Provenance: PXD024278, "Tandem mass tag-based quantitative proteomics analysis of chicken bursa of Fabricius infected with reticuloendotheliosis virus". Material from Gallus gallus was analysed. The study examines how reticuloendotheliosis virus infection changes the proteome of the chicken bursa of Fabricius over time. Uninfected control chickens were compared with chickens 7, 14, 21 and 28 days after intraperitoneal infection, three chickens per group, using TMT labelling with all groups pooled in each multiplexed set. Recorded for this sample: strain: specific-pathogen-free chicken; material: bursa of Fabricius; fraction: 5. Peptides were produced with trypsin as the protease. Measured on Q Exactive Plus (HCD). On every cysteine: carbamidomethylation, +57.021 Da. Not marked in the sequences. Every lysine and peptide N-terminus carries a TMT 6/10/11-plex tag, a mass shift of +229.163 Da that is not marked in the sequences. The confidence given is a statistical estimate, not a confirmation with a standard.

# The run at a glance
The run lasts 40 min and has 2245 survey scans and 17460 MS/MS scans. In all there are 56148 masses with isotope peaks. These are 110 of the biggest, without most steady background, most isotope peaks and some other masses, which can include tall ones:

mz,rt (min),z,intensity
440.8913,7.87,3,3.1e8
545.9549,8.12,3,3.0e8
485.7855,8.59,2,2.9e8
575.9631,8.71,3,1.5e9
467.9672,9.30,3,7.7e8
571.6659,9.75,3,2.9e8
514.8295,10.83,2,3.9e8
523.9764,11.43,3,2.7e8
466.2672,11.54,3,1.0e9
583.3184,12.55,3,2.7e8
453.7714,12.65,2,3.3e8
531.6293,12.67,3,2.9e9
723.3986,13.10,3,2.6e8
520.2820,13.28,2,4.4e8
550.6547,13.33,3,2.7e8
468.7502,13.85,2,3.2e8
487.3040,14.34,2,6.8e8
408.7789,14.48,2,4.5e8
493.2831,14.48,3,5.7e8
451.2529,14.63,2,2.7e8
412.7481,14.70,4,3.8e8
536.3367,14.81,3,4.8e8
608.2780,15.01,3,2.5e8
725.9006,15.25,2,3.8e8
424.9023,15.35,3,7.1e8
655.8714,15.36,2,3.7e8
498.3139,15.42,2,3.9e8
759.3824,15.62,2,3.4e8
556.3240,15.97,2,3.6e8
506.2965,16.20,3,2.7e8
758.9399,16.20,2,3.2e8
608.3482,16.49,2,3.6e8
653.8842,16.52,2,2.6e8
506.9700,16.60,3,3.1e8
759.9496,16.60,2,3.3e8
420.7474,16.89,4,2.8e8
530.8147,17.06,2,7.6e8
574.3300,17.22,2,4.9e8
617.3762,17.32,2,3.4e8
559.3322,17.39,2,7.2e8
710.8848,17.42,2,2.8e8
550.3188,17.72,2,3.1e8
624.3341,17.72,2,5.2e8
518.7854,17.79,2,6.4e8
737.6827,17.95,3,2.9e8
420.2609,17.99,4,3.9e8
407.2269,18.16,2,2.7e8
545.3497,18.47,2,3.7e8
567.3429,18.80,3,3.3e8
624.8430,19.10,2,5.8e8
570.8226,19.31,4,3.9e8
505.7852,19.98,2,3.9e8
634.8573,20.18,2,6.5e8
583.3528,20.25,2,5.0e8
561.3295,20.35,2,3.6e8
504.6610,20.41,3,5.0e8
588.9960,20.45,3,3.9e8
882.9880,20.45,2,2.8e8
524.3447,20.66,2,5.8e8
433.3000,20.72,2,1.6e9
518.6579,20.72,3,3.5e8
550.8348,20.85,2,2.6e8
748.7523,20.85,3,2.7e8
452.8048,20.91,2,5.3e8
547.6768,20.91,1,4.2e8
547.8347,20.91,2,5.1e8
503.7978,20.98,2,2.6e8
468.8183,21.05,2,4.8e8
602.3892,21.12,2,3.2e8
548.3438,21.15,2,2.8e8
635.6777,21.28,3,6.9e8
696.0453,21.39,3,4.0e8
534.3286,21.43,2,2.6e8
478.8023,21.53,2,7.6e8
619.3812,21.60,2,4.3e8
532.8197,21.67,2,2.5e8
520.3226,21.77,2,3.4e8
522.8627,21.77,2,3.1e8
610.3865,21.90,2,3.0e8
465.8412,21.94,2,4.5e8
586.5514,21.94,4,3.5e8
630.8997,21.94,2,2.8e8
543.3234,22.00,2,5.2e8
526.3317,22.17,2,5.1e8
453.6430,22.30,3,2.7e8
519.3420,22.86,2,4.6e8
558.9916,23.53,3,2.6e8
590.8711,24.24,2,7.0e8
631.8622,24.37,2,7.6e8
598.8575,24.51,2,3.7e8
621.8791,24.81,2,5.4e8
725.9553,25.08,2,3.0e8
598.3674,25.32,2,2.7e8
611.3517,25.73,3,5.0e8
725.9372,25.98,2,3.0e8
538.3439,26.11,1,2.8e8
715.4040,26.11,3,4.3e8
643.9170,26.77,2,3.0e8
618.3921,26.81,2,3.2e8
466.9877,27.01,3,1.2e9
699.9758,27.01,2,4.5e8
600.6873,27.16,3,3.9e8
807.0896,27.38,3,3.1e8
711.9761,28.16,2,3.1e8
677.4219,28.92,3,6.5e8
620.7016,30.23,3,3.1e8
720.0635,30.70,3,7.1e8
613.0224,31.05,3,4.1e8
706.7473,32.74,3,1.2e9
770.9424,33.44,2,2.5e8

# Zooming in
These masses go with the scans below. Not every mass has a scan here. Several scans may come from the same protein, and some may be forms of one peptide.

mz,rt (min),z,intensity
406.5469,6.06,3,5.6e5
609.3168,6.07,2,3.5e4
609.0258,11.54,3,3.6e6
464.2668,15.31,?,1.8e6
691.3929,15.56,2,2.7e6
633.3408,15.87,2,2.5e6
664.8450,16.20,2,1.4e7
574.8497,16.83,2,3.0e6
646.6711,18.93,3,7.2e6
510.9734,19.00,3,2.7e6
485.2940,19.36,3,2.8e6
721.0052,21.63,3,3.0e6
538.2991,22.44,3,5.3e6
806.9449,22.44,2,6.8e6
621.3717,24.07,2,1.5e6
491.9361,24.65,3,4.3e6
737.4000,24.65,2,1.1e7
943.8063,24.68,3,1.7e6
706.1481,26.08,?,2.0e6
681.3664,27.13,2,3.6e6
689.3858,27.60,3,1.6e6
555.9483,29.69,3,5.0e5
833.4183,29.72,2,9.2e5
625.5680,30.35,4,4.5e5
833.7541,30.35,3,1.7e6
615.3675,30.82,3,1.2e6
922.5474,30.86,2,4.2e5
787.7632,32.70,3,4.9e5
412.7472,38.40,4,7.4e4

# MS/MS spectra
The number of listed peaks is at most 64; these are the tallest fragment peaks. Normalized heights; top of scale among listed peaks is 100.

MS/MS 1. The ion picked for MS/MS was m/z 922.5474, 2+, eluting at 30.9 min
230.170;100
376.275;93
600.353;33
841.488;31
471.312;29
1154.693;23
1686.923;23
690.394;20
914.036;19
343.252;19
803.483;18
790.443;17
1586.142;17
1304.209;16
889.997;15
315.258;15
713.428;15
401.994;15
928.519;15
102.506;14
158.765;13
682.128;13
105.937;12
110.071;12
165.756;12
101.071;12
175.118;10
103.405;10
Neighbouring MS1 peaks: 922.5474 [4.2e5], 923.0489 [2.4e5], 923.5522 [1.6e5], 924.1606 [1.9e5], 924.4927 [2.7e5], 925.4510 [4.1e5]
Matched peaks:
m/z 376.28: y1
m/z 690.39: y4
m/z 803.48: y5
m/z 343.25: b1
m/z 471.31: b2
m/z 600.35: b3
m/z 713.43: b4
m/z 841.49: b5
m/z 928.52: b6
m/z 1154.69: b8
m/z 315.26: a1
m/z 914.04: precursor-NH3++
m/z 101.07: immonium Q
m/z 230.17: whole tag
Best candidate: IQELQSIIQADK, almost certain
Source protein: Caspase recruitment domain-containing protein 11 (CARD11, A0A8V0Z051)

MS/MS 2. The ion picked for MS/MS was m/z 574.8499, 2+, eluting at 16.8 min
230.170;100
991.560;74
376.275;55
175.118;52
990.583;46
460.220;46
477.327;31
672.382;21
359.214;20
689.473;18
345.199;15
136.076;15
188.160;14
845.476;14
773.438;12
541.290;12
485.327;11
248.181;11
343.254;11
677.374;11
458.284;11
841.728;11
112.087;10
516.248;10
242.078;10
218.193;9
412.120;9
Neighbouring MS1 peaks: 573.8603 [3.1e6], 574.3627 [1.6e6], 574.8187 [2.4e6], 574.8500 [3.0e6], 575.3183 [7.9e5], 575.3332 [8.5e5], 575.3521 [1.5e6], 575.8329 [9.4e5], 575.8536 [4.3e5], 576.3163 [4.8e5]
Matched peaks: no ion series assigned
Best candidate: no confident match

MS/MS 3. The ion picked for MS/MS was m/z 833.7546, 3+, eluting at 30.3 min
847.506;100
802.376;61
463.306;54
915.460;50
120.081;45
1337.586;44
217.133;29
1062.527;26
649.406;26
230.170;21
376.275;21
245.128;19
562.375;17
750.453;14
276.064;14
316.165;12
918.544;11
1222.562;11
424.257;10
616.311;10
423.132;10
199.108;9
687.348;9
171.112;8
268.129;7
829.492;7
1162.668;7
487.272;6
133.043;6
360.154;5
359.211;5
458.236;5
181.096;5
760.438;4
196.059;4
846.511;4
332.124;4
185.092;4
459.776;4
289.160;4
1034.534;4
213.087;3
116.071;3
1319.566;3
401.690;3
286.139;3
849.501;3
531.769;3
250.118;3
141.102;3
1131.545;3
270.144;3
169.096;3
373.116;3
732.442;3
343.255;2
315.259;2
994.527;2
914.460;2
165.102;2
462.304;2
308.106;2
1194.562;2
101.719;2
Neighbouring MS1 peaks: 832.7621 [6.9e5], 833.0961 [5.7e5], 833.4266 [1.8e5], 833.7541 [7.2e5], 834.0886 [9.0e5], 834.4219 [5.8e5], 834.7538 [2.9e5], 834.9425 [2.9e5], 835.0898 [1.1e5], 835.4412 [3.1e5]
Matched peaks:
m/z 376.28: y1
m/z 463.31: y2
m/z 562.38: y3
m/z 649.41: y4
m/z 750.45: y5
m/z 847.51: y6
m/z 424.26: y6++
m/z 918.54: y7
m/z 459.78: y7++
m/z 1162.67: y9
m/z 359.21: b1
m/z 487.27: b2
m/z 616.31: b3
m/z 687.35: b4
m/z 802.38: b5
m/z 915.46: b6
m/z 1062.53: b7
m/z 1222.56: b8
m/z 1337.59: b9
m/z 732.44: y5-H2O
m/z 829.49: y6-H2O
m/z 1319.57: b9-H2O
m/z 1034.53: a7
m/z 1194.56: a8
m/z 141.10: internal AP-CO
m/z 169.10: internal AP
m/z 171.11: internal PT-CO
m/z 181.10: internal PT-H2O
m/z 185.09: internal DP-CO
m/z 199.11: internal PT
m/z 213.09: internal DP
m/z 217.13: internal PF-CO
m/z 245.13: internal PF
m/z 268.13: internal PTS-H2O
m/z 270.14: internal APT
m/z 276.06: internal CD
m/z 286.14: internal PTS
m/z 308.11: internal FC
m/z 316.17: internal PFA
m/z 360.15: internal DPF
m/z 373.12: internal CDP
m/z 423.13: internal FCD
m/z 120.08: immonium F
m/z 133.04: immonium C(cam)
m/z 230.17: whole tag
Best candidate: EQEADLFCDPFAPTSVSK, almost certain
Source protein: Epidermal growth factor receptor pathway substrate 15 (EPS15, A0A8V0ZYI9)

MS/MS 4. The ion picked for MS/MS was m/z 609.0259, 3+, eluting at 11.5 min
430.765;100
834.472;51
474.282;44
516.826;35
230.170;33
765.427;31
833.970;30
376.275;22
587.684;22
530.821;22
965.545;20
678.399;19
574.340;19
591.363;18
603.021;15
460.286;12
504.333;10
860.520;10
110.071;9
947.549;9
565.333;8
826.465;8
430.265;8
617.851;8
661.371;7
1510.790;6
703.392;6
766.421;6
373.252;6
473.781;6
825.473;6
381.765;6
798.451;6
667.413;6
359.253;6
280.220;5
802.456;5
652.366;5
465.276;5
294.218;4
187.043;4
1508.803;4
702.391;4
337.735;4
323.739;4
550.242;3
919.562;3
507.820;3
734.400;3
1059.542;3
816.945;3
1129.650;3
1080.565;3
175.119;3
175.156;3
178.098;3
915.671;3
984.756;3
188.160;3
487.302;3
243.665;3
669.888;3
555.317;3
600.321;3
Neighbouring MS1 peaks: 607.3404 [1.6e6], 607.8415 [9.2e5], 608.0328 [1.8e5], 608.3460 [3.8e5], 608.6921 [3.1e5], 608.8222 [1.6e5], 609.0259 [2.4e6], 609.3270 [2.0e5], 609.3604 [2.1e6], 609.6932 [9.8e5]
Matched peaks:
m/z 376.28: y1
m/z 504.33: y2
m/z 591.36: y3
m/z 678.40: y4
m/z 765.43: y5
m/z 965.55: y7
m/z 1080.57: y8
m/z 294.22: b1++
m/z 337.74: b2++
m/z 373.25: b3++
m/z 860.52: b4
m/z 430.77: b4++
m/z 947.55: b5
m/z 474.28: b5++
m/z 530.82: b6++
m/z 574.34: b7++
m/z 617.85: b8++
m/z 661.37: b9++
m/z 359.25: y1-NH3
m/z 487.30: y2-NH3
m/z 465.28: b5-H2O++
m/z 1129.65: b7-H2O
m/z 565.33: b7-H2O++
m/z 652.37: b9-H2O++
m/z 919.56: a5
m/z 603.02: precursor-H2O+++
m/z 230.17: whole tag
Best candidate: KSADSISSSQK, almost certain
Source protein: E3 SUMO-protein ligase RanBP2 (LOC776067, A0A8V0YU42)

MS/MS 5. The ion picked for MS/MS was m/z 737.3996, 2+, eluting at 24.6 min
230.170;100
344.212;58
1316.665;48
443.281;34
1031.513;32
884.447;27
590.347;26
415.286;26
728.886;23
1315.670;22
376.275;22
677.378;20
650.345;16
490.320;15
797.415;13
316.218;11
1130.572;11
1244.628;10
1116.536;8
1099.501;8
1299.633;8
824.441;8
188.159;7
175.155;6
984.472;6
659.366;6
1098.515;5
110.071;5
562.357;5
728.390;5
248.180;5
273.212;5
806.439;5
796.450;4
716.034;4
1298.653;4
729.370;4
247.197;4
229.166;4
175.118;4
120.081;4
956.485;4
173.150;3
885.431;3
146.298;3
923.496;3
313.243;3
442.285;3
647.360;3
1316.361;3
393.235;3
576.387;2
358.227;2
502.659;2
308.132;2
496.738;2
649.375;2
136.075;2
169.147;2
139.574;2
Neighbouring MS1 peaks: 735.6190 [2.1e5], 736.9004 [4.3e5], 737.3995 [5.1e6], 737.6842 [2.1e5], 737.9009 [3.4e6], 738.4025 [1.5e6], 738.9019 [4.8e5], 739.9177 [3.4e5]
Matched peaks:
m/z 376.28: y1
m/z 490.32: y2
m/z 650.35: y3
m/z 797.42: y4
m/z 884.45: y5
m/z 1031.51: y6
m/z 1130.57: y7
m/z 344.21: b1
m/z 443.28: b2
m/z 590.35: b3
m/z 677.38: b4
m/z 824.44: b5
m/z 984.47: b6
m/z 1098.52: b7
m/z 659.37: b4-H2O
m/z 806.44: b5-H2O
m/z 316.22: a1
m/z 415.29: a2
m/z 562.36: a3
m/z 796.45: a5
m/z 956.49: a6
m/z 728.39: precursor-H2O++
m/z 728.89: precursor-NH3++
m/z 120.08: immonium F
m/z 230.17: whole tag
Best candidate: NVFSFCNK, almost certain
Source protein: E3 SUMO-protein ligase RanBP2 (LOC776067, A0A8V0YU42)

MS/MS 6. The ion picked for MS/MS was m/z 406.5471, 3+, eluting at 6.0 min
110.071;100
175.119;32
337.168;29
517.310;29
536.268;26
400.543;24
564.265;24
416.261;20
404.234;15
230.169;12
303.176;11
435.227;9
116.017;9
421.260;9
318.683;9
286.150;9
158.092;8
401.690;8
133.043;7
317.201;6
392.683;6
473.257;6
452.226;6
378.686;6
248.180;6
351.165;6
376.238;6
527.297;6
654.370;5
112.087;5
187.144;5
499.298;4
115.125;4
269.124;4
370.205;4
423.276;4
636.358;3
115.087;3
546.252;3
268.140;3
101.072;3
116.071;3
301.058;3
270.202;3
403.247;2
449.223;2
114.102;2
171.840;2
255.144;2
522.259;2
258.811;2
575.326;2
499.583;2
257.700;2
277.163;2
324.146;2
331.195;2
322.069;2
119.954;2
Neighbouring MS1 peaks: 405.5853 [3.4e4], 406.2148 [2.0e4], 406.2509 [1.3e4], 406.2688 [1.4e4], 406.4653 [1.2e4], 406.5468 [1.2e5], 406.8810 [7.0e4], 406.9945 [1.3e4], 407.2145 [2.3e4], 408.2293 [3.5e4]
Matched peaks:
m/z 175.12: y1
m/z 303.18: y2
m/z 416.26: y3
m/z 517.31: y4
m/z 654.37: y5
m/z 317.20: b1
m/z 404.23: b2
m/z 564.27: b3
m/z 351.17: b4++
m/z 401.69: b5++
m/z 522.26: b7++
m/z 158.09: y1-NH3
m/z 286.15: y2-NH3
m/z 499.30: y4-H2O
m/z 636.36: y5-H2O
m/z 318.68: y5-H2O++
m/z 546.25: b3-H2O
m/z 392.68: b5-H2O++
m/z 449.22: b6-H2O++
m/z 376.24: a2
m/z 536.27: a3
m/z 400.54: precursor-H2O+++
m/z 101.07: immonium Q
m/z 110.07: immonium H
m/z 112.09: immonium R-NH3
m/z 133.04: immonium C(cam)
m/z 230.17: whole tag
Best candidate: SSCHTIQR, almost certain
Source protein: Caspase recruitment domain-containing protein 11 (CARD11, A0A8V0Z051)

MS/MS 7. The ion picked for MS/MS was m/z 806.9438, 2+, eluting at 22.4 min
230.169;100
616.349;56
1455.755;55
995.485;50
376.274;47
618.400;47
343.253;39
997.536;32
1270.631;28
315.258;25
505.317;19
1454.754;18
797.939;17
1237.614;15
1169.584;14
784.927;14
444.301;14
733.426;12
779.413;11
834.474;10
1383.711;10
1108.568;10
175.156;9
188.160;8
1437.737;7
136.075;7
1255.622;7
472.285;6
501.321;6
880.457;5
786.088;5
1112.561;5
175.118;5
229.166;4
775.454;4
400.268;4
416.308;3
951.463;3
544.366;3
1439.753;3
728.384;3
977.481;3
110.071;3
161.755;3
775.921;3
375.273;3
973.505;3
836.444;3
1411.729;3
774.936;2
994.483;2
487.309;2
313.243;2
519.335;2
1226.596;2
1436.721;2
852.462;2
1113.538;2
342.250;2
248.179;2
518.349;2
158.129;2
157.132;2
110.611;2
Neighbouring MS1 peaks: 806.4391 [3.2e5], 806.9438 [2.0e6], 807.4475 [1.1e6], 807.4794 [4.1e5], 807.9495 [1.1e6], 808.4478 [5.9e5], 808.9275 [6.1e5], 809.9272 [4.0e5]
Matched peaks:
m/z 376.27: y1
m/z 505.32: y2
m/z 618.40: y3
m/z 733.43: y4
m/z 834.47: y5
m/z 997.54: y6
m/z 1112.56: y7
m/z 1169.58: y8
m/z 1270.63: y9
m/z 343.25: b1
m/z 444.30: b2
m/z 501.32: b3
m/z 616.35: b4
m/z 779.41: b5
m/z 880.46: b6
m/z 995.49: b7
m/z 1108.57: b8
m/z 1237.61: b9
m/z 487.31: y2-H2O
m/z 977.48: b7-H2O
m/z 315.26: a1
m/z 416.31: a2
m/z 852.46: a6
m/z 797.94: precursor-H2O++
m/z 136.08: immonium Y
m/z 230.17: whole tag
Best candidate: LTGDYTDIEK, almost certain
Source protein: E3 ubiquitin-protein ligase (DTX3L, A0A8V0ZF21)

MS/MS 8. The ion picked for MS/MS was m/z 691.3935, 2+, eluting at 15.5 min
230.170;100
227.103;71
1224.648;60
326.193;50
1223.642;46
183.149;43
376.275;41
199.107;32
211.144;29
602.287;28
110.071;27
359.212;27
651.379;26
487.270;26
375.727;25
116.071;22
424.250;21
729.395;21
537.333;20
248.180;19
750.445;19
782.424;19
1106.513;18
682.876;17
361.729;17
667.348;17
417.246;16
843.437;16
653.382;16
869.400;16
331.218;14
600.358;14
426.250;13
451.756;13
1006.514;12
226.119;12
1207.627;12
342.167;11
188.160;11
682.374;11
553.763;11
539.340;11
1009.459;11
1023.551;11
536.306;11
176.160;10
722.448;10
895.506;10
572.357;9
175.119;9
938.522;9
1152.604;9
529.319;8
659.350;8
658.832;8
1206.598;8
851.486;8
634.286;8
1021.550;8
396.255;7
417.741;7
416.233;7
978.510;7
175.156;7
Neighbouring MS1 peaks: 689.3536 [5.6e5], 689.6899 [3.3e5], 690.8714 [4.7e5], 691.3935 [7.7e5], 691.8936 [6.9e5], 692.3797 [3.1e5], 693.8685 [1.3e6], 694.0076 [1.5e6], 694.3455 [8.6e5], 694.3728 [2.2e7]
Matched peaks:
m/z 376.28: y1
m/z 539.34: y2
m/z 653.38: y3
m/z 782.42: y4
m/z 895.51: y5
m/z 359.21: b1
m/z 487.27: b2
m/z 600.36: b3
m/z 729.40: b4
m/z 843.44: b5
m/z 1006.51: b6
m/z 331.22: a1
m/z 572.36: a3
m/z 978.51: a6
m/z 682.88: precursor-NH3++
m/z 230.17: whole tag
Best candidate: EQIENYK, almost certain
Source protein: Alpha-(1,6)-fucosyltransferase (FUT8, A0A8V0ZKN8)

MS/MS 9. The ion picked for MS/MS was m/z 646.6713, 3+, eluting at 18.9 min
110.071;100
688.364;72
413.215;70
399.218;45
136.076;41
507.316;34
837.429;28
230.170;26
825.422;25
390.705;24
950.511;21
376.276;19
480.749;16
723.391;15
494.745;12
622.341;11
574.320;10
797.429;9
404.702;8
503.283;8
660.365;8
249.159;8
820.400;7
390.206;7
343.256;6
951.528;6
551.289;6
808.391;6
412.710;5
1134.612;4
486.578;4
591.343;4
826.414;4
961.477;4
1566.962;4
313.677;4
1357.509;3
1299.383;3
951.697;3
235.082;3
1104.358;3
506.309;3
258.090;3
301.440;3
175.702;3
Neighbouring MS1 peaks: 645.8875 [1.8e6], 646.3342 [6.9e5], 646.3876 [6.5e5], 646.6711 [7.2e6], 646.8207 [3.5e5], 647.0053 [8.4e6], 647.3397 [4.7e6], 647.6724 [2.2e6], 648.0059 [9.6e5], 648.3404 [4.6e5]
Matched peaks:
m/z 376.28: y1
m/z 507.32: y2
m/z 622.34: y3
m/z 723.39: y4
m/z 837.43: y5
m/z 950.51: y6
m/z 343.26: b1
m/z 503.28: b2
m/z 574.32: b3
m/z 688.36: b4
m/z 825.42: b5
m/z 413.22: b5++
m/z 494.75: b6++
m/z 551.29: b7++
m/z 820.40: y5-NH3
m/z 808.39: b5-NH3
m/z 404.70: b5-NH3++
m/z 660.37: a4
m/z 797.43: a5
m/z 110.07: immonium H
m/z 136.08: immonium Y
m/z 230.17: whole tag
Best candidate: ICANHYINTDMK, almost certain
Source protein: E3 SUMO-protein ligase RanBP2 (LOC776067, A0A8V0YU42)

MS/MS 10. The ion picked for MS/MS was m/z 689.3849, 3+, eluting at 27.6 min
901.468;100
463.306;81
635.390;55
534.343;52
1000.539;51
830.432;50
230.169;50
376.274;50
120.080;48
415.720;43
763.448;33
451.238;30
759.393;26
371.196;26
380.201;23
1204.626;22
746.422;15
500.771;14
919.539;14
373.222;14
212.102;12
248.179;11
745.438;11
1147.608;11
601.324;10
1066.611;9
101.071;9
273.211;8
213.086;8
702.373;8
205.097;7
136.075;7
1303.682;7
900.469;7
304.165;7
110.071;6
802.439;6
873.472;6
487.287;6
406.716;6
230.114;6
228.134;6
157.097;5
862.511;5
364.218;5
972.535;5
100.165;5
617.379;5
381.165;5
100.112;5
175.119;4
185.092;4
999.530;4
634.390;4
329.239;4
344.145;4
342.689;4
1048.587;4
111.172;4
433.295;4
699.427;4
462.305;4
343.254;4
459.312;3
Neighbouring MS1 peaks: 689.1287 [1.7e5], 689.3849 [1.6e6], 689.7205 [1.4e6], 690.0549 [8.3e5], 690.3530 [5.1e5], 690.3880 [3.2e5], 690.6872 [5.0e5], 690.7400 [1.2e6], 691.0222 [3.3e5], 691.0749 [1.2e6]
Matched peaks:
m/z 376.27: y1
m/z 463.31: y2
m/z 534.34: y3
m/z 635.39: y4
m/z 763.45: y5
m/z 862.51: y6
m/z 919.54: y7
m/z 1066.61: y8
m/z 487.29: b2
m/z 601.32: b3
m/z 702.37: b4
m/z 759.39: b5
m/z 830.43: b6
m/z 901.47: b7
m/z 1000.54: b8
m/z 1147.61: b9
m/z 1204.63: b10
m/z 1303.68: b11
m/z 617.38: y4-H2O
m/z 745.44: y5-H2O
m/z 746.42: y5-NH3
m/z 373.22: y5-H2O++
m/z 1048.59: y8-H2O
m/z 802.44: a6
m/z 873.47: a7
m/z 157.10: internal GV
m/z 205.10: internal FG
m/z 212.10: internal QT-H2O
m/z 228.13: internal VQ
m/z 230.11: internal QT
m/z 304.17: internal VFG
m/z 101.07: immonium Q
m/z 120.08: immonium F
m/z 230.17: whole tag
Best candidate: WANTGAAVFGVQTASK, almost certain
Source protein: E3 SUMO-protein ligase RanBP2 (LOC776067, A0A8V0YU42)

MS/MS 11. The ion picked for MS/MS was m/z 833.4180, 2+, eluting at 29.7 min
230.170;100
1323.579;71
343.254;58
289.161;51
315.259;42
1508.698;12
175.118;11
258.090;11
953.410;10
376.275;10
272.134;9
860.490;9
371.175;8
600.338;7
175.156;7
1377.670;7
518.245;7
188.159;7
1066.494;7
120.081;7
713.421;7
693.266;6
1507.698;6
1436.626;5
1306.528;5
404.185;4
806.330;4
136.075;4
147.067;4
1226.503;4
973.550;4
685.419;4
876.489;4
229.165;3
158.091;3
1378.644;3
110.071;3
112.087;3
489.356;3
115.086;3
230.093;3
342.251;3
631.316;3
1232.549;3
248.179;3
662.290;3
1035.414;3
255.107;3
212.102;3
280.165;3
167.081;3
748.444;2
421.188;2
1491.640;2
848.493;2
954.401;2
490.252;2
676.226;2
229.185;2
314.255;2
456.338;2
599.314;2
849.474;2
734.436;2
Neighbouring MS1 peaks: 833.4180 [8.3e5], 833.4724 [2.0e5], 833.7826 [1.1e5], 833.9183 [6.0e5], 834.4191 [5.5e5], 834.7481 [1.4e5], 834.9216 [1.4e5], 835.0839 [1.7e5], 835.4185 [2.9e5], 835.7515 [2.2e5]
Matched peaks:
m/z 175.12: y1
m/z 289.16: y2
m/z 404.19: y3
m/z 693.27: y5
m/z 953.41: y7
m/z 1066.49: y8
m/z 1323.58: y10
m/z 662.29: y10++
m/z 343.25: b1
m/z 600.34: b3
m/z 713.42: b4
m/z 860.49: b5
m/z 1377.67: b9
m/z 158.09: y1-NH3
m/z 272.13: y2-NH3
m/z 676.23: y5-NH3
m/z 315.26: a1
m/z 230.09: internal PC-CO
m/z 258.09: internal PC
m/z 371.18: internal PCI
m/z 421.19: internal CIF
m/z 518.25: internal PCIF
m/z 112.09: immonium R-NH3
m/z 120.08: immonium F
m/z 230.17: whole tag
Best candidate: LPCIFICEN[Deamidated]NR, almost certain
Source protein: Pyruvate dehydrogenase E1 component subunit alpha (PDHA2, A0A1D5PEH3)

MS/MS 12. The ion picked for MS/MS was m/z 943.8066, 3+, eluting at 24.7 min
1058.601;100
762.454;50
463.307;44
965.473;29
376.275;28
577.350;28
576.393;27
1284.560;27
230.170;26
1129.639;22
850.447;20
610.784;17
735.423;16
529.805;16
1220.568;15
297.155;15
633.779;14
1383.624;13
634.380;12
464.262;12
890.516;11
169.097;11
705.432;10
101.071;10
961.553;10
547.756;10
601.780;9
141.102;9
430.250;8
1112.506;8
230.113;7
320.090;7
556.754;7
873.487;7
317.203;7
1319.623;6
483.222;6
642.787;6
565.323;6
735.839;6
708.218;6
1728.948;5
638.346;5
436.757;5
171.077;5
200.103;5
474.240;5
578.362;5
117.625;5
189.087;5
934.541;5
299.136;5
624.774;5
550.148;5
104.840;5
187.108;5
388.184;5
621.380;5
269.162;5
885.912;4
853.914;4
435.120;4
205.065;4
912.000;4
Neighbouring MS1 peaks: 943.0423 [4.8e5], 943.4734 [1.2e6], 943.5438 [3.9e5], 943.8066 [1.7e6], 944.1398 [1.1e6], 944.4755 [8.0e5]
Matched peaks:
m/z 376.28: y1
m/z 463.31: y2
m/z 576.39: y3
m/z 705.43: y4
m/z 762.45: y5
m/z 890.52: y6
m/z 961.55: y7
m/z 1058.60: y8
m/z 529.81: y8++
m/z 1129.64: y9
m/z 565.32: y9++
m/z 317.20: b1
m/z 464.26: b2
m/z 577.35: b3
m/z 634.38: b4
m/z 735.42: b5
m/z 850.45: b6
m/z 965.47: b7
m/z 1112.51: b8
m/z 1284.56: b10
m/z 1383.62: b11
m/z 873.49: y6-NH3
m/z 436.76: y6-H2O++
m/z 1220.57: b10-CH4SO
m/z 1319.62: b11-CH4SO
m/z 141.10: internal AP-CO
m/z 169.10: internal AP
m/z 171.08: internal ST-H2O
m/z 187.11: internal VS
m/z 189.09: internal ST
m/z 200.10: internal QA
m/z 205.07: internal M[Oxidation]G
m/z 230.11: internal TQ
m/z 297.16: internal QAP
m/z 320.09: internal DM[Oxidation]G
m/z 388.18: internal STQA
m/z 435.12: internal DDM[Oxidation]G
m/z 483.22: internal PAQGE
m/z 101.07: immonium Q
m/z 230.17: whole tag
Best candidate: SFLGTDDM[Oxidation]GDVSTQAPAQGELSK picked at isotope +1, almost certain
Source protein: E3 SUMO-protein ligase RanBP2 (LOC776067, A0A8V0YU42)

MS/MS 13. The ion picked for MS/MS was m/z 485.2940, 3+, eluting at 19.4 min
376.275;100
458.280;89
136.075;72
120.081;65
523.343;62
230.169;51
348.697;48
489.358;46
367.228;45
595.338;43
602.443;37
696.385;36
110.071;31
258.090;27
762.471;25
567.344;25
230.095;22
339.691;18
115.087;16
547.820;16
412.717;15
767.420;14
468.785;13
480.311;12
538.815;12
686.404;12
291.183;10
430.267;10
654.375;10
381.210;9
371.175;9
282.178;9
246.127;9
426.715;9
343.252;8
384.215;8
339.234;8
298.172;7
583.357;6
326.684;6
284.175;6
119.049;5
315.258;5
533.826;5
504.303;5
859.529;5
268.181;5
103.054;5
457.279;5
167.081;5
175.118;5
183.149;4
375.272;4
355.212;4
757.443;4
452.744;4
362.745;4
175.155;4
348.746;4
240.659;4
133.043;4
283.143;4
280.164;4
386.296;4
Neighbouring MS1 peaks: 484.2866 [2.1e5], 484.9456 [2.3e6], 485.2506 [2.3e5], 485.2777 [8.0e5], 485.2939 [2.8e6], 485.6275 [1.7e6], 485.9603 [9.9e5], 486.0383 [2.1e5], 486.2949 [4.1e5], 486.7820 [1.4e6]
Matched peaks:
m/z 376.28: y1
m/z 489.36: y2
m/z 602.44: y3
m/z 762.47: y4
m/z 859.53: y5
m/z 430.27: y5++
m/z 343.25: b1
m/z 458.28: b2
m/z 595.34: b3
m/z 298.17: b3++
m/z 426.72: b5++
m/z 315.26: a1
m/z 567.34: a3
m/z 371.18: internal PCL
m/z 110.07: immonium H
m/z 133.04: immonium C(cam)
m/z 230.17: whole tag
Best candidate: IDHPCLIK, almost certain
Source protein: Serine/threonine-protein kinase Chk2 (CHEK2, A1EAT1)
Apparently also in the isolation window: HLTDAYFK (3+, m/z 484.95): b2 480.31, y2 523.34, y3 686.40, b4 696.39, y4 757.44, b5 767.42

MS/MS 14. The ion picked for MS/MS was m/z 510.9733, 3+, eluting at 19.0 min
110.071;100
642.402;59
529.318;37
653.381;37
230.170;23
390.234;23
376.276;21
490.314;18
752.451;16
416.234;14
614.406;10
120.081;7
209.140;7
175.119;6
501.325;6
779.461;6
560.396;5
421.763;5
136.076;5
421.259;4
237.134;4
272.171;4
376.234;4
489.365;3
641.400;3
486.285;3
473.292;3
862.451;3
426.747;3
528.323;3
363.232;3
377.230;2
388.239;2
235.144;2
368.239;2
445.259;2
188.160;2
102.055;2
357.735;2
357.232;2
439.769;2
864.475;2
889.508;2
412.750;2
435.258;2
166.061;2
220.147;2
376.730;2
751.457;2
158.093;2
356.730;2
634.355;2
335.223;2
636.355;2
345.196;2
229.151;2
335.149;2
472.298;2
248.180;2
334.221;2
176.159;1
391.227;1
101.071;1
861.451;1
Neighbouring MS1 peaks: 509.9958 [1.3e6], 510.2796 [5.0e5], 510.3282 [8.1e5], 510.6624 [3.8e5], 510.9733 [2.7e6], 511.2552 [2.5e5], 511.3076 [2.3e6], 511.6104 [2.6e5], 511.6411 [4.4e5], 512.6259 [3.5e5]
Matched peaks:
m/z 376.28: y1
m/z 490.31: y2
m/z 653.38: y3
m/z 752.45: y4
m/z 376.73: y4++
m/z 889.51: y5
m/z 445.26: y5++
m/z 416.23: b2
m/z 529.32: b3
m/z 642.40: b4
m/z 779.46: b5
m/z 390.23: b5++
m/z 439.77: b6++
m/z 473.29: y2-NH3
m/z 636.36: y3-NH3
m/z 388.24: a2
m/z 501.33: a3
m/z 614.41: a4
m/z 209.14: internal HV-CO
m/z 237.13: internal HV
m/z 102.06: immonium E
m/z 110.07: immonium H
m/z 136.08: immonium Y
m/z 230.17: whole tag
Best candidate: GELIHVYNK, almost certain
Source protein: Cytosolic 5'-nucleotidase 3A (NT5C3A, Q5ZID6)

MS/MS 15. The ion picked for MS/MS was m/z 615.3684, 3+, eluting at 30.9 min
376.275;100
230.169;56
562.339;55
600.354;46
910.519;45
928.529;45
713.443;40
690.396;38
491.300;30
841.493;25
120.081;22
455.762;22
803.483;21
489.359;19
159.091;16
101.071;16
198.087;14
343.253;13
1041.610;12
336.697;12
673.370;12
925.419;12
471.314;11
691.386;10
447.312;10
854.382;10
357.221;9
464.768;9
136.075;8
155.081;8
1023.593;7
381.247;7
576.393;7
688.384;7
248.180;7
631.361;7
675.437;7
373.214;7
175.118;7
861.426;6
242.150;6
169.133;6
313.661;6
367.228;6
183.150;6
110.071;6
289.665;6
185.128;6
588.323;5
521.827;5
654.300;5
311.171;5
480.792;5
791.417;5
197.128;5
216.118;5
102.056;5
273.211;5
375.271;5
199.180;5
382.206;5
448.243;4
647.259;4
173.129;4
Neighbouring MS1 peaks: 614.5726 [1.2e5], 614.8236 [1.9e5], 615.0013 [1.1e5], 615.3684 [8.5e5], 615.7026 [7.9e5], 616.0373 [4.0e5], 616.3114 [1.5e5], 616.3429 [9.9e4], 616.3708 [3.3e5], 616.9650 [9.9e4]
Same neutral mass as scan 1, in a different charge state and at about the same time. Shared peaks include that scan's b2, b3, b4, b5, b6, y1, y4 and y5.
Matched peaks:
m/z 376.28: y1
m/z 491.30: y2
m/z 562.34: y3
m/z 690.40: y4
m/z 803.48: y5
m/z 343.25: b1
m/z 471.31: b2
m/z 600.35: b3
m/z 713.44: b4
m/z 841.49: b5
m/z 928.53: b6
m/z 1041.61: b7
m/z 673.37: y4-NH3
m/z 336.70: y4-H2O++
m/z 910.52: b6-H2O
m/z 1023.59: b7-H2O
m/z 242.15: internal LQ
m/z 101.07: immonium Q
m/z 102.06: immonium E
m/z 230.17: whole tag
Best candidate: IQELQSIIQADK, almost certain
Source protein: Caspase recruitment domain-containing protein 11 (CARD11, A0A8V0Z051)

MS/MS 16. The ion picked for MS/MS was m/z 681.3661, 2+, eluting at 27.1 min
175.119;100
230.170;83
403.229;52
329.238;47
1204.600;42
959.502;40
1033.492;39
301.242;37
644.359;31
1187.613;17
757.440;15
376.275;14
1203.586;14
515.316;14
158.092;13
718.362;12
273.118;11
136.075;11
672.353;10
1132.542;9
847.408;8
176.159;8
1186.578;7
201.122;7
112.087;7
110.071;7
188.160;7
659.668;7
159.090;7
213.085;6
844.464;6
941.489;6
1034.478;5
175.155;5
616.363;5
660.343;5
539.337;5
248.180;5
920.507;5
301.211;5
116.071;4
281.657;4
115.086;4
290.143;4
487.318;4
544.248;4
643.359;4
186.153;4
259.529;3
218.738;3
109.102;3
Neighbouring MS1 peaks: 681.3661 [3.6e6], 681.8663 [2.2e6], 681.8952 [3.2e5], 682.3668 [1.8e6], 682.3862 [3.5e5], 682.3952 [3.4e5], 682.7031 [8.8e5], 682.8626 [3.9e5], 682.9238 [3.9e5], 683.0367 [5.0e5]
Matched peaks:
m/z 175.12: y1
m/z 290.14: y2
m/z 403.23: y3
m/z 847.41: y7
m/z 1033.49: y8
m/z 329.24: b1
m/z 515.32: b2
m/z 644.36: b3
m/z 757.44: b4
m/z 844.46: b5
m/z 959.50: b6
m/z 1187.61: b8
m/z 158.09: y1-NH3
m/z 273.12: y2-NH3
m/z 941.49: b6-H2O
m/z 301.24: a1
m/z 487.32: a2
m/z 616.36: a3
m/z 672.35: precursor-H2O++
m/z 201.12: internal LS
m/z 112.09: immonium R-NH3
m/z 159.09: immonium W
m/z 230.17: whole tag
Best candidate: VWELSDIDR, almost certain
Source protein: Epidermal growth factor receptor pathway substrate 15 (EPS15, A0A8V0ZYI9)

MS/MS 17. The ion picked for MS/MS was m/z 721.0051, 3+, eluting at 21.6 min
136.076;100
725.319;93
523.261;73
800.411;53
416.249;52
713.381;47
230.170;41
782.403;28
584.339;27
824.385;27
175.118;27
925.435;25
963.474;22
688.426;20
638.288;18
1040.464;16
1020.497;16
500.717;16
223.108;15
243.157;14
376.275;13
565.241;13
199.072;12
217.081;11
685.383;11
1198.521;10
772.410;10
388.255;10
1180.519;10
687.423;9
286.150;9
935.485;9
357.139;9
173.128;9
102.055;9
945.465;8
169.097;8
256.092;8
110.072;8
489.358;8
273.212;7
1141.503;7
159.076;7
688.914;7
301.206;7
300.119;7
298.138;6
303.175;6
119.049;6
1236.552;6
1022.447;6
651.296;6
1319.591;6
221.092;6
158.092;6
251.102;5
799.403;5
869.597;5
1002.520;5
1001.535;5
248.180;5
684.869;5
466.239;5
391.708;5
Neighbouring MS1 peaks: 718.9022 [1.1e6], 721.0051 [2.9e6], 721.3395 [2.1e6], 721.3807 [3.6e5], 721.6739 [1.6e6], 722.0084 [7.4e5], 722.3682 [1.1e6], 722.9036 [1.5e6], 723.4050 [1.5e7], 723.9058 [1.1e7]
Matched peaks:
m/z 175.12: y1
m/z 303.18: y2
m/z 466.24: y3
m/z 523.26: y4
m/z 638.29: y5
m/z 725.32: y6
m/z 824.39: y7
m/z 925.44: y8
m/z 1040.46: y9
m/z 1141.50: y10
m/z 1198.52: y11
m/z 416.25: b1
m/z 584.34: b3
m/z 713.38: b4
m/z 800.41: b5
m/z 963.47: b6
m/z 1020.50: b7
m/z 158.09: y1-NH3
m/z 286.15: y2-NH3
m/z 1022.45: y9-H2O
m/z 1180.52: y11-H2O
m/z 782.40: b5-H2O
m/z 945.47: b6-H2O
m/z 1319.59: b10-H2O
m/z 388.26: a1
m/z 685.38: a4
m/z 935.49: a6
m/z 159.08: internal GT
m/z 169.10: internal PA
m/z 199.07: internal ES-H2O
m/z 217.08: internal ES
m/z 221.09: internal YG
m/z 223.11: internal SY-CO
m/z 251.10: internal SY
m/z 298.14: internal PAE
m/z 102.06: immonium E
m/z 136.08: immonium Y
m/z 230.17: whole tag
Best candidate: WPAESYGTDTVSDGYQR, almost certain
Source protein: E3 SUMO-protein ligase RanBP2 (LOC776067, A0A8V0YU42)

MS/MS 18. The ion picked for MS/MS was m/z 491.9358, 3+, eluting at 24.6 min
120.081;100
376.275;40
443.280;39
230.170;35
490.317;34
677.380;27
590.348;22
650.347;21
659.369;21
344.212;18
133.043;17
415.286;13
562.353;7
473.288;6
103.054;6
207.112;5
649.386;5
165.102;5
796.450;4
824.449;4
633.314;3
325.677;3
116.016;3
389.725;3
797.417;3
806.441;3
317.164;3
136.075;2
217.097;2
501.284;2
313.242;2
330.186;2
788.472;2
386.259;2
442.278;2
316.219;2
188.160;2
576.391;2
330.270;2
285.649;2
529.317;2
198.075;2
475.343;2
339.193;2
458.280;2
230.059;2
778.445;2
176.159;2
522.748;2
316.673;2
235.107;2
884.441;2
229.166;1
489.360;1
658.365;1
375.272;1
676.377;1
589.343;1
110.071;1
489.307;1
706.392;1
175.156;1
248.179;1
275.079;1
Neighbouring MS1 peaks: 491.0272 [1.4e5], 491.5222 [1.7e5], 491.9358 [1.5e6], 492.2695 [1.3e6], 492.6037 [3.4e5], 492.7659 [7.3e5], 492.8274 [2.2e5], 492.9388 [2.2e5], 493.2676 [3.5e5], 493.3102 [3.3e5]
Same neutral mass as scan 5, in a different charge state and at about the same time. Recurring here: scan 5's b3, b4, b5, y1, y2, y3, y4 and y5.
Matched peaks:
m/z 376.28: y1
m/z 490.32: y2
m/z 650.35: y3
m/z 325.68: y3++
m/z 797.42: y4
m/z 884.44: y5
m/z 344.21: b1
m/z 443.28: b2
m/z 590.35: b3
m/z 677.38: b4
m/z 824.45: b5
m/z 473.29: y2-NH3
m/z 633.31: y3-NH3
m/z 317.16: y3-NH3++
m/z 659.37: b4-H2O
m/z 806.44: b5-H2O
m/z 316.22: a1
m/z 415.29: a2
m/z 562.35: a3
m/z 649.39: a4
m/z 796.45: a5
m/z 207.11: internal FS-CO
m/z 217.10: internal FS-H2O
m/z 235.11: internal FS
m/z 275.08: internal CN
m/z 120.08: immonium F
m/z 133.04: immonium C(cam)
m/z 230.17: whole tag
Best candidate: NVFSFCNK, almost certain
Source protein: E3 SUMO-protein ligase RanBP2 (LOC776067, A0A8V0YU42)

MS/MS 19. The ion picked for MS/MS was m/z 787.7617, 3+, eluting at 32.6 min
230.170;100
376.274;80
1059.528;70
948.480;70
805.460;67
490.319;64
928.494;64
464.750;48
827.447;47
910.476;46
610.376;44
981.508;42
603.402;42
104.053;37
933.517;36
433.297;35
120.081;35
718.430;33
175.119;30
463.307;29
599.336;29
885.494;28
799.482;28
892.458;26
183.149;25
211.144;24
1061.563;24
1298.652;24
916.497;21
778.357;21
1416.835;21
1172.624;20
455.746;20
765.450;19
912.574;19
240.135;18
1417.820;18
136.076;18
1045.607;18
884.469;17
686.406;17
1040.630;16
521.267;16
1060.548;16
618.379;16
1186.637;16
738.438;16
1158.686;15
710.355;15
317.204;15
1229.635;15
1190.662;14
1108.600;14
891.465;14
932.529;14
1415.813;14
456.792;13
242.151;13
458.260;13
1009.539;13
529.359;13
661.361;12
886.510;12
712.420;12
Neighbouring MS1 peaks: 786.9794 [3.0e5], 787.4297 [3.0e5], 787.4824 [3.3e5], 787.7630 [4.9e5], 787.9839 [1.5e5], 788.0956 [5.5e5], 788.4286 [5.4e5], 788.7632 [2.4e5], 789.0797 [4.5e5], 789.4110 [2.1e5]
Matched peaks:
m/z 376.27: y1
m/z 433.30: y2
m/z 618.38: y4
m/z 765.45: y5
m/z 710.36: b4
m/z 910.48: b6
m/z 1009.54: b7
m/z 1108.60: b8
m/z 892.46: b6-H2O
m/z 120.08: immonium F
m/z 136.08: immonium Y
m/z 230.17: whole tag
Best candidate: TTYDLSVVPIYDFGQGK, highly likely

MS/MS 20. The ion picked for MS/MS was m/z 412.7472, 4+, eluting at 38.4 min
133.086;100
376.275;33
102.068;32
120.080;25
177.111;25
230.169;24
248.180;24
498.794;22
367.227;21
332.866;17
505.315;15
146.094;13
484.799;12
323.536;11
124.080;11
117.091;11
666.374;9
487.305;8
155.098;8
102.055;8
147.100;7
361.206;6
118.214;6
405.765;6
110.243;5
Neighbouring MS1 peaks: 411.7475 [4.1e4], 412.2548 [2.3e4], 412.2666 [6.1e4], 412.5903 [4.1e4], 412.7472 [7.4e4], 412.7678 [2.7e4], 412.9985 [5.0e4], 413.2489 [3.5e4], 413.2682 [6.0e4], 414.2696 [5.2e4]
Matched peaks: no ion series assigned
Best candidate: no peptide assigned

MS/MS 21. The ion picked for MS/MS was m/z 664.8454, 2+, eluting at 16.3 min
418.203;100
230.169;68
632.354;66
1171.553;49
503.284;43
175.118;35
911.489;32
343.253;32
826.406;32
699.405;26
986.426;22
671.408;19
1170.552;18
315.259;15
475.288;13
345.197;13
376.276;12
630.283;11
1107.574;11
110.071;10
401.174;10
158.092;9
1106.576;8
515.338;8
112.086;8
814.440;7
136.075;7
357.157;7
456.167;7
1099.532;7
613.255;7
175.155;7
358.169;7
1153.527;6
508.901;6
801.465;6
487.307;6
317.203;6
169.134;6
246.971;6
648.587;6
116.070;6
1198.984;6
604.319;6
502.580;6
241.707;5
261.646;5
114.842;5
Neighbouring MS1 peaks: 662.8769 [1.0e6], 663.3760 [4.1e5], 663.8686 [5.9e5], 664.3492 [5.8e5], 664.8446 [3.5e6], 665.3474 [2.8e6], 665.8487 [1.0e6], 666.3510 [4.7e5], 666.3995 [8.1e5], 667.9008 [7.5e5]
Matched peaks:
m/z 175.12: y1
m/z 418.20: y4
m/z 630.28: y6
m/z 826.41: y8
m/z 986.43: y9
m/z 343.25: b1
m/z 503.28: b2
m/z 699.41: b4
m/z 911.49: b6
m/z 158.09: y1-NH3
m/z 401.17: y4-NH3
m/z 613.26: y6-NH3
m/z 315.26: a1
m/z 475.29: a2
m/z 671.41: a4
m/z 357.16: internal CPV
m/z 112.09: immonium R-NH3
m/z 230.17: whole tag
Best candidate: LCPVPDGGER, highly likely
Source protein: E3 ubiquitin-protein ligase (DTX3L, A0A8V0ZF21)

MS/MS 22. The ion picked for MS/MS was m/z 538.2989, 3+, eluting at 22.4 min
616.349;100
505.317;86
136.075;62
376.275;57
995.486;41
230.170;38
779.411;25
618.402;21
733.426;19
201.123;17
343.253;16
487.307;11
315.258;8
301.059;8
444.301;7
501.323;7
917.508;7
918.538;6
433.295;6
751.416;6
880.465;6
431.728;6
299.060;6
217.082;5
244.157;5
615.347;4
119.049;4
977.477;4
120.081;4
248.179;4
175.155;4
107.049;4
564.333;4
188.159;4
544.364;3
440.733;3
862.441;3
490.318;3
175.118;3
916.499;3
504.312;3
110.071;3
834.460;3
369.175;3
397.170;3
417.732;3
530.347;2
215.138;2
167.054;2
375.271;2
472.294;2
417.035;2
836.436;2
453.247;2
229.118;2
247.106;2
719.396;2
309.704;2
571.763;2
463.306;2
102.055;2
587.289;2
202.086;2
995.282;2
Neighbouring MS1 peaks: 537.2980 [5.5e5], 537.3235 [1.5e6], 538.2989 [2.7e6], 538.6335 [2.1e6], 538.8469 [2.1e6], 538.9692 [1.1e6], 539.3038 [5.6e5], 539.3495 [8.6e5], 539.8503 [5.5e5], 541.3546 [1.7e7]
The same neutral mass as scan 7, at another charge and at about the same time. Shared peaks include scan 7's b4, b5, b6, b7, y1, y2, y3 and y4.
Matched peaks:
m/z 376.28: y1
m/z 505.32: y2
m/z 618.40: y3
m/z 309.70: y3++
m/z 733.43: y4
m/z 343.25: b1
m/z 444.30: b2
m/z 501.32: b3
m/z 616.35: b4
m/z 779.41: b5
m/z 880.47: b6
m/z 995.49: b7
m/z 487.31: y2-H2O
m/z 244.16: y2-H2O++
m/z 862.44: b6-H2O
m/z 977.48: b7-H2O
m/z 315.26: a1
m/z 751.42: a5
m/z 201.12: internal DI-CO
m/z 217.08: internal TD
m/z 229.12: internal DI
m/z 102.06: immonium E
m/z 136.08: immonium Y
m/z 230.17: whole tag
Best candidate: LTGDYTDIEK, almost certain
Source protein: E3 ubiquitin-protein ligase (DTX3L, A0A8V0ZF21)

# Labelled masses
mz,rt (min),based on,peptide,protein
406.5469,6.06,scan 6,SSCHTIQR,CARD11
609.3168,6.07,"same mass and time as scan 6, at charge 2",SSCHTIQR,CARD11
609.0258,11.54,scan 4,KSADSISSSQK,E3 SUMO-protein ligase RanBP2 (A0A8V0YU42)
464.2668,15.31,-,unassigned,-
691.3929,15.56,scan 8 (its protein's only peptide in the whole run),EQIENYK,FUT8 (rests on one peptide)
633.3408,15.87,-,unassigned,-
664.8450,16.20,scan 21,LCPVPDGGER,DTX3L
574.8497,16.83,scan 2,unassigned,-
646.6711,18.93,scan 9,ICANHYINTDMK,E3 SUMO-protein ligase RanBP2 (A0A8V0YU42)
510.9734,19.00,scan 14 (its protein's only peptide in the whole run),GELIHVYNK,NT5C3A (rests on one peptide)
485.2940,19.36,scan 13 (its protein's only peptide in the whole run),IDHPCLIK,CHEK2 (rests on one peptide)
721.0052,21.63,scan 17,WPAESYGTDTVSDGYQR,E3 SUMO-protein ligase RanBP2 (A0A8V0YU42)
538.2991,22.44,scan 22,LTGDYTDIEK,DTX3L
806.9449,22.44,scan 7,LTGDYTDIEK,DTX3L
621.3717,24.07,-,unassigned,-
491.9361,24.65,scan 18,NVFSFCNK,E3 SUMO-protein ligase RanBP2 (A0A8V0YU42)
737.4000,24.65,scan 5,NVFSFCNK,E3 SUMO-protein ligase RanBP2 (A0A8V0YU42)
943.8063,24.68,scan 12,SFLGTDDM[Oxidation]GDVSTQAPAQGELSK picked at isotope +1,E3 SUMO-protein ligase RanBP2 (A0A8V0YU42)
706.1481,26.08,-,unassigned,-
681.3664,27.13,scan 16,VWELSDIDR,EPS15
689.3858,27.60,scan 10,WANTGAAVFGVQTASK,E3 SUMO-protein ligase RanBP2 (A0A8V0YU42)
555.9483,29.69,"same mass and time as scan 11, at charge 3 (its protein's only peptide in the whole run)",LPCIFICEN[Deamidated]NR,PDHA2 (rests on one peptide)
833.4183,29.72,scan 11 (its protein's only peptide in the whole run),LPCIFICEN[Deamidated]NR,PDHA2 (rests on one peptide)
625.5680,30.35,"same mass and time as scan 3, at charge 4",EQEADLFCDPFAPTSVSK,EPS15
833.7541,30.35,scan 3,EQEADLFCDPFAPTSVSK,EPS15
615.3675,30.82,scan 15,IQELQSIIQADK,CARD11
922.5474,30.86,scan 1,IQELQSIIQADK,CARD11
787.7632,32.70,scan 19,TTYDLSVVPIYDFGQGK,-
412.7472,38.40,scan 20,unassigned,-

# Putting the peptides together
- Scans 1, 6 and 15: 2 peptides of Caspase recruitment domain-containing protein 11 (CARD11, A0A8V0Z051). These scans cover residues 341-352 and 736-743 of its 1229 residues.
- Scans 3 and 16: 2 peptides of Epidermal growth factor receptor pathway substrate 15 (EPS15, A0A8V0ZYI9). These scans cover residues 166-174 and 843-860 of its 937 residues.
- Scans 4, 5, 9, 10, 12, 17 and 18: 6 peptides of E3 SUMO-protein ligase RanBP2 (LOC776067, A0A8V0YU42). These scans cover residues 401-423, 843-859, 1091-1098, 1236-1247, 2365-2375 and 2681-2696 of its 3028 residues.
- Scans 7, 21 and 22: 2 peptides of E3 ubiquitin-protein ligase (DTX3L, A0A8V0ZF21). These scans cover residues 9-18 and 174-183 of its 737 residues.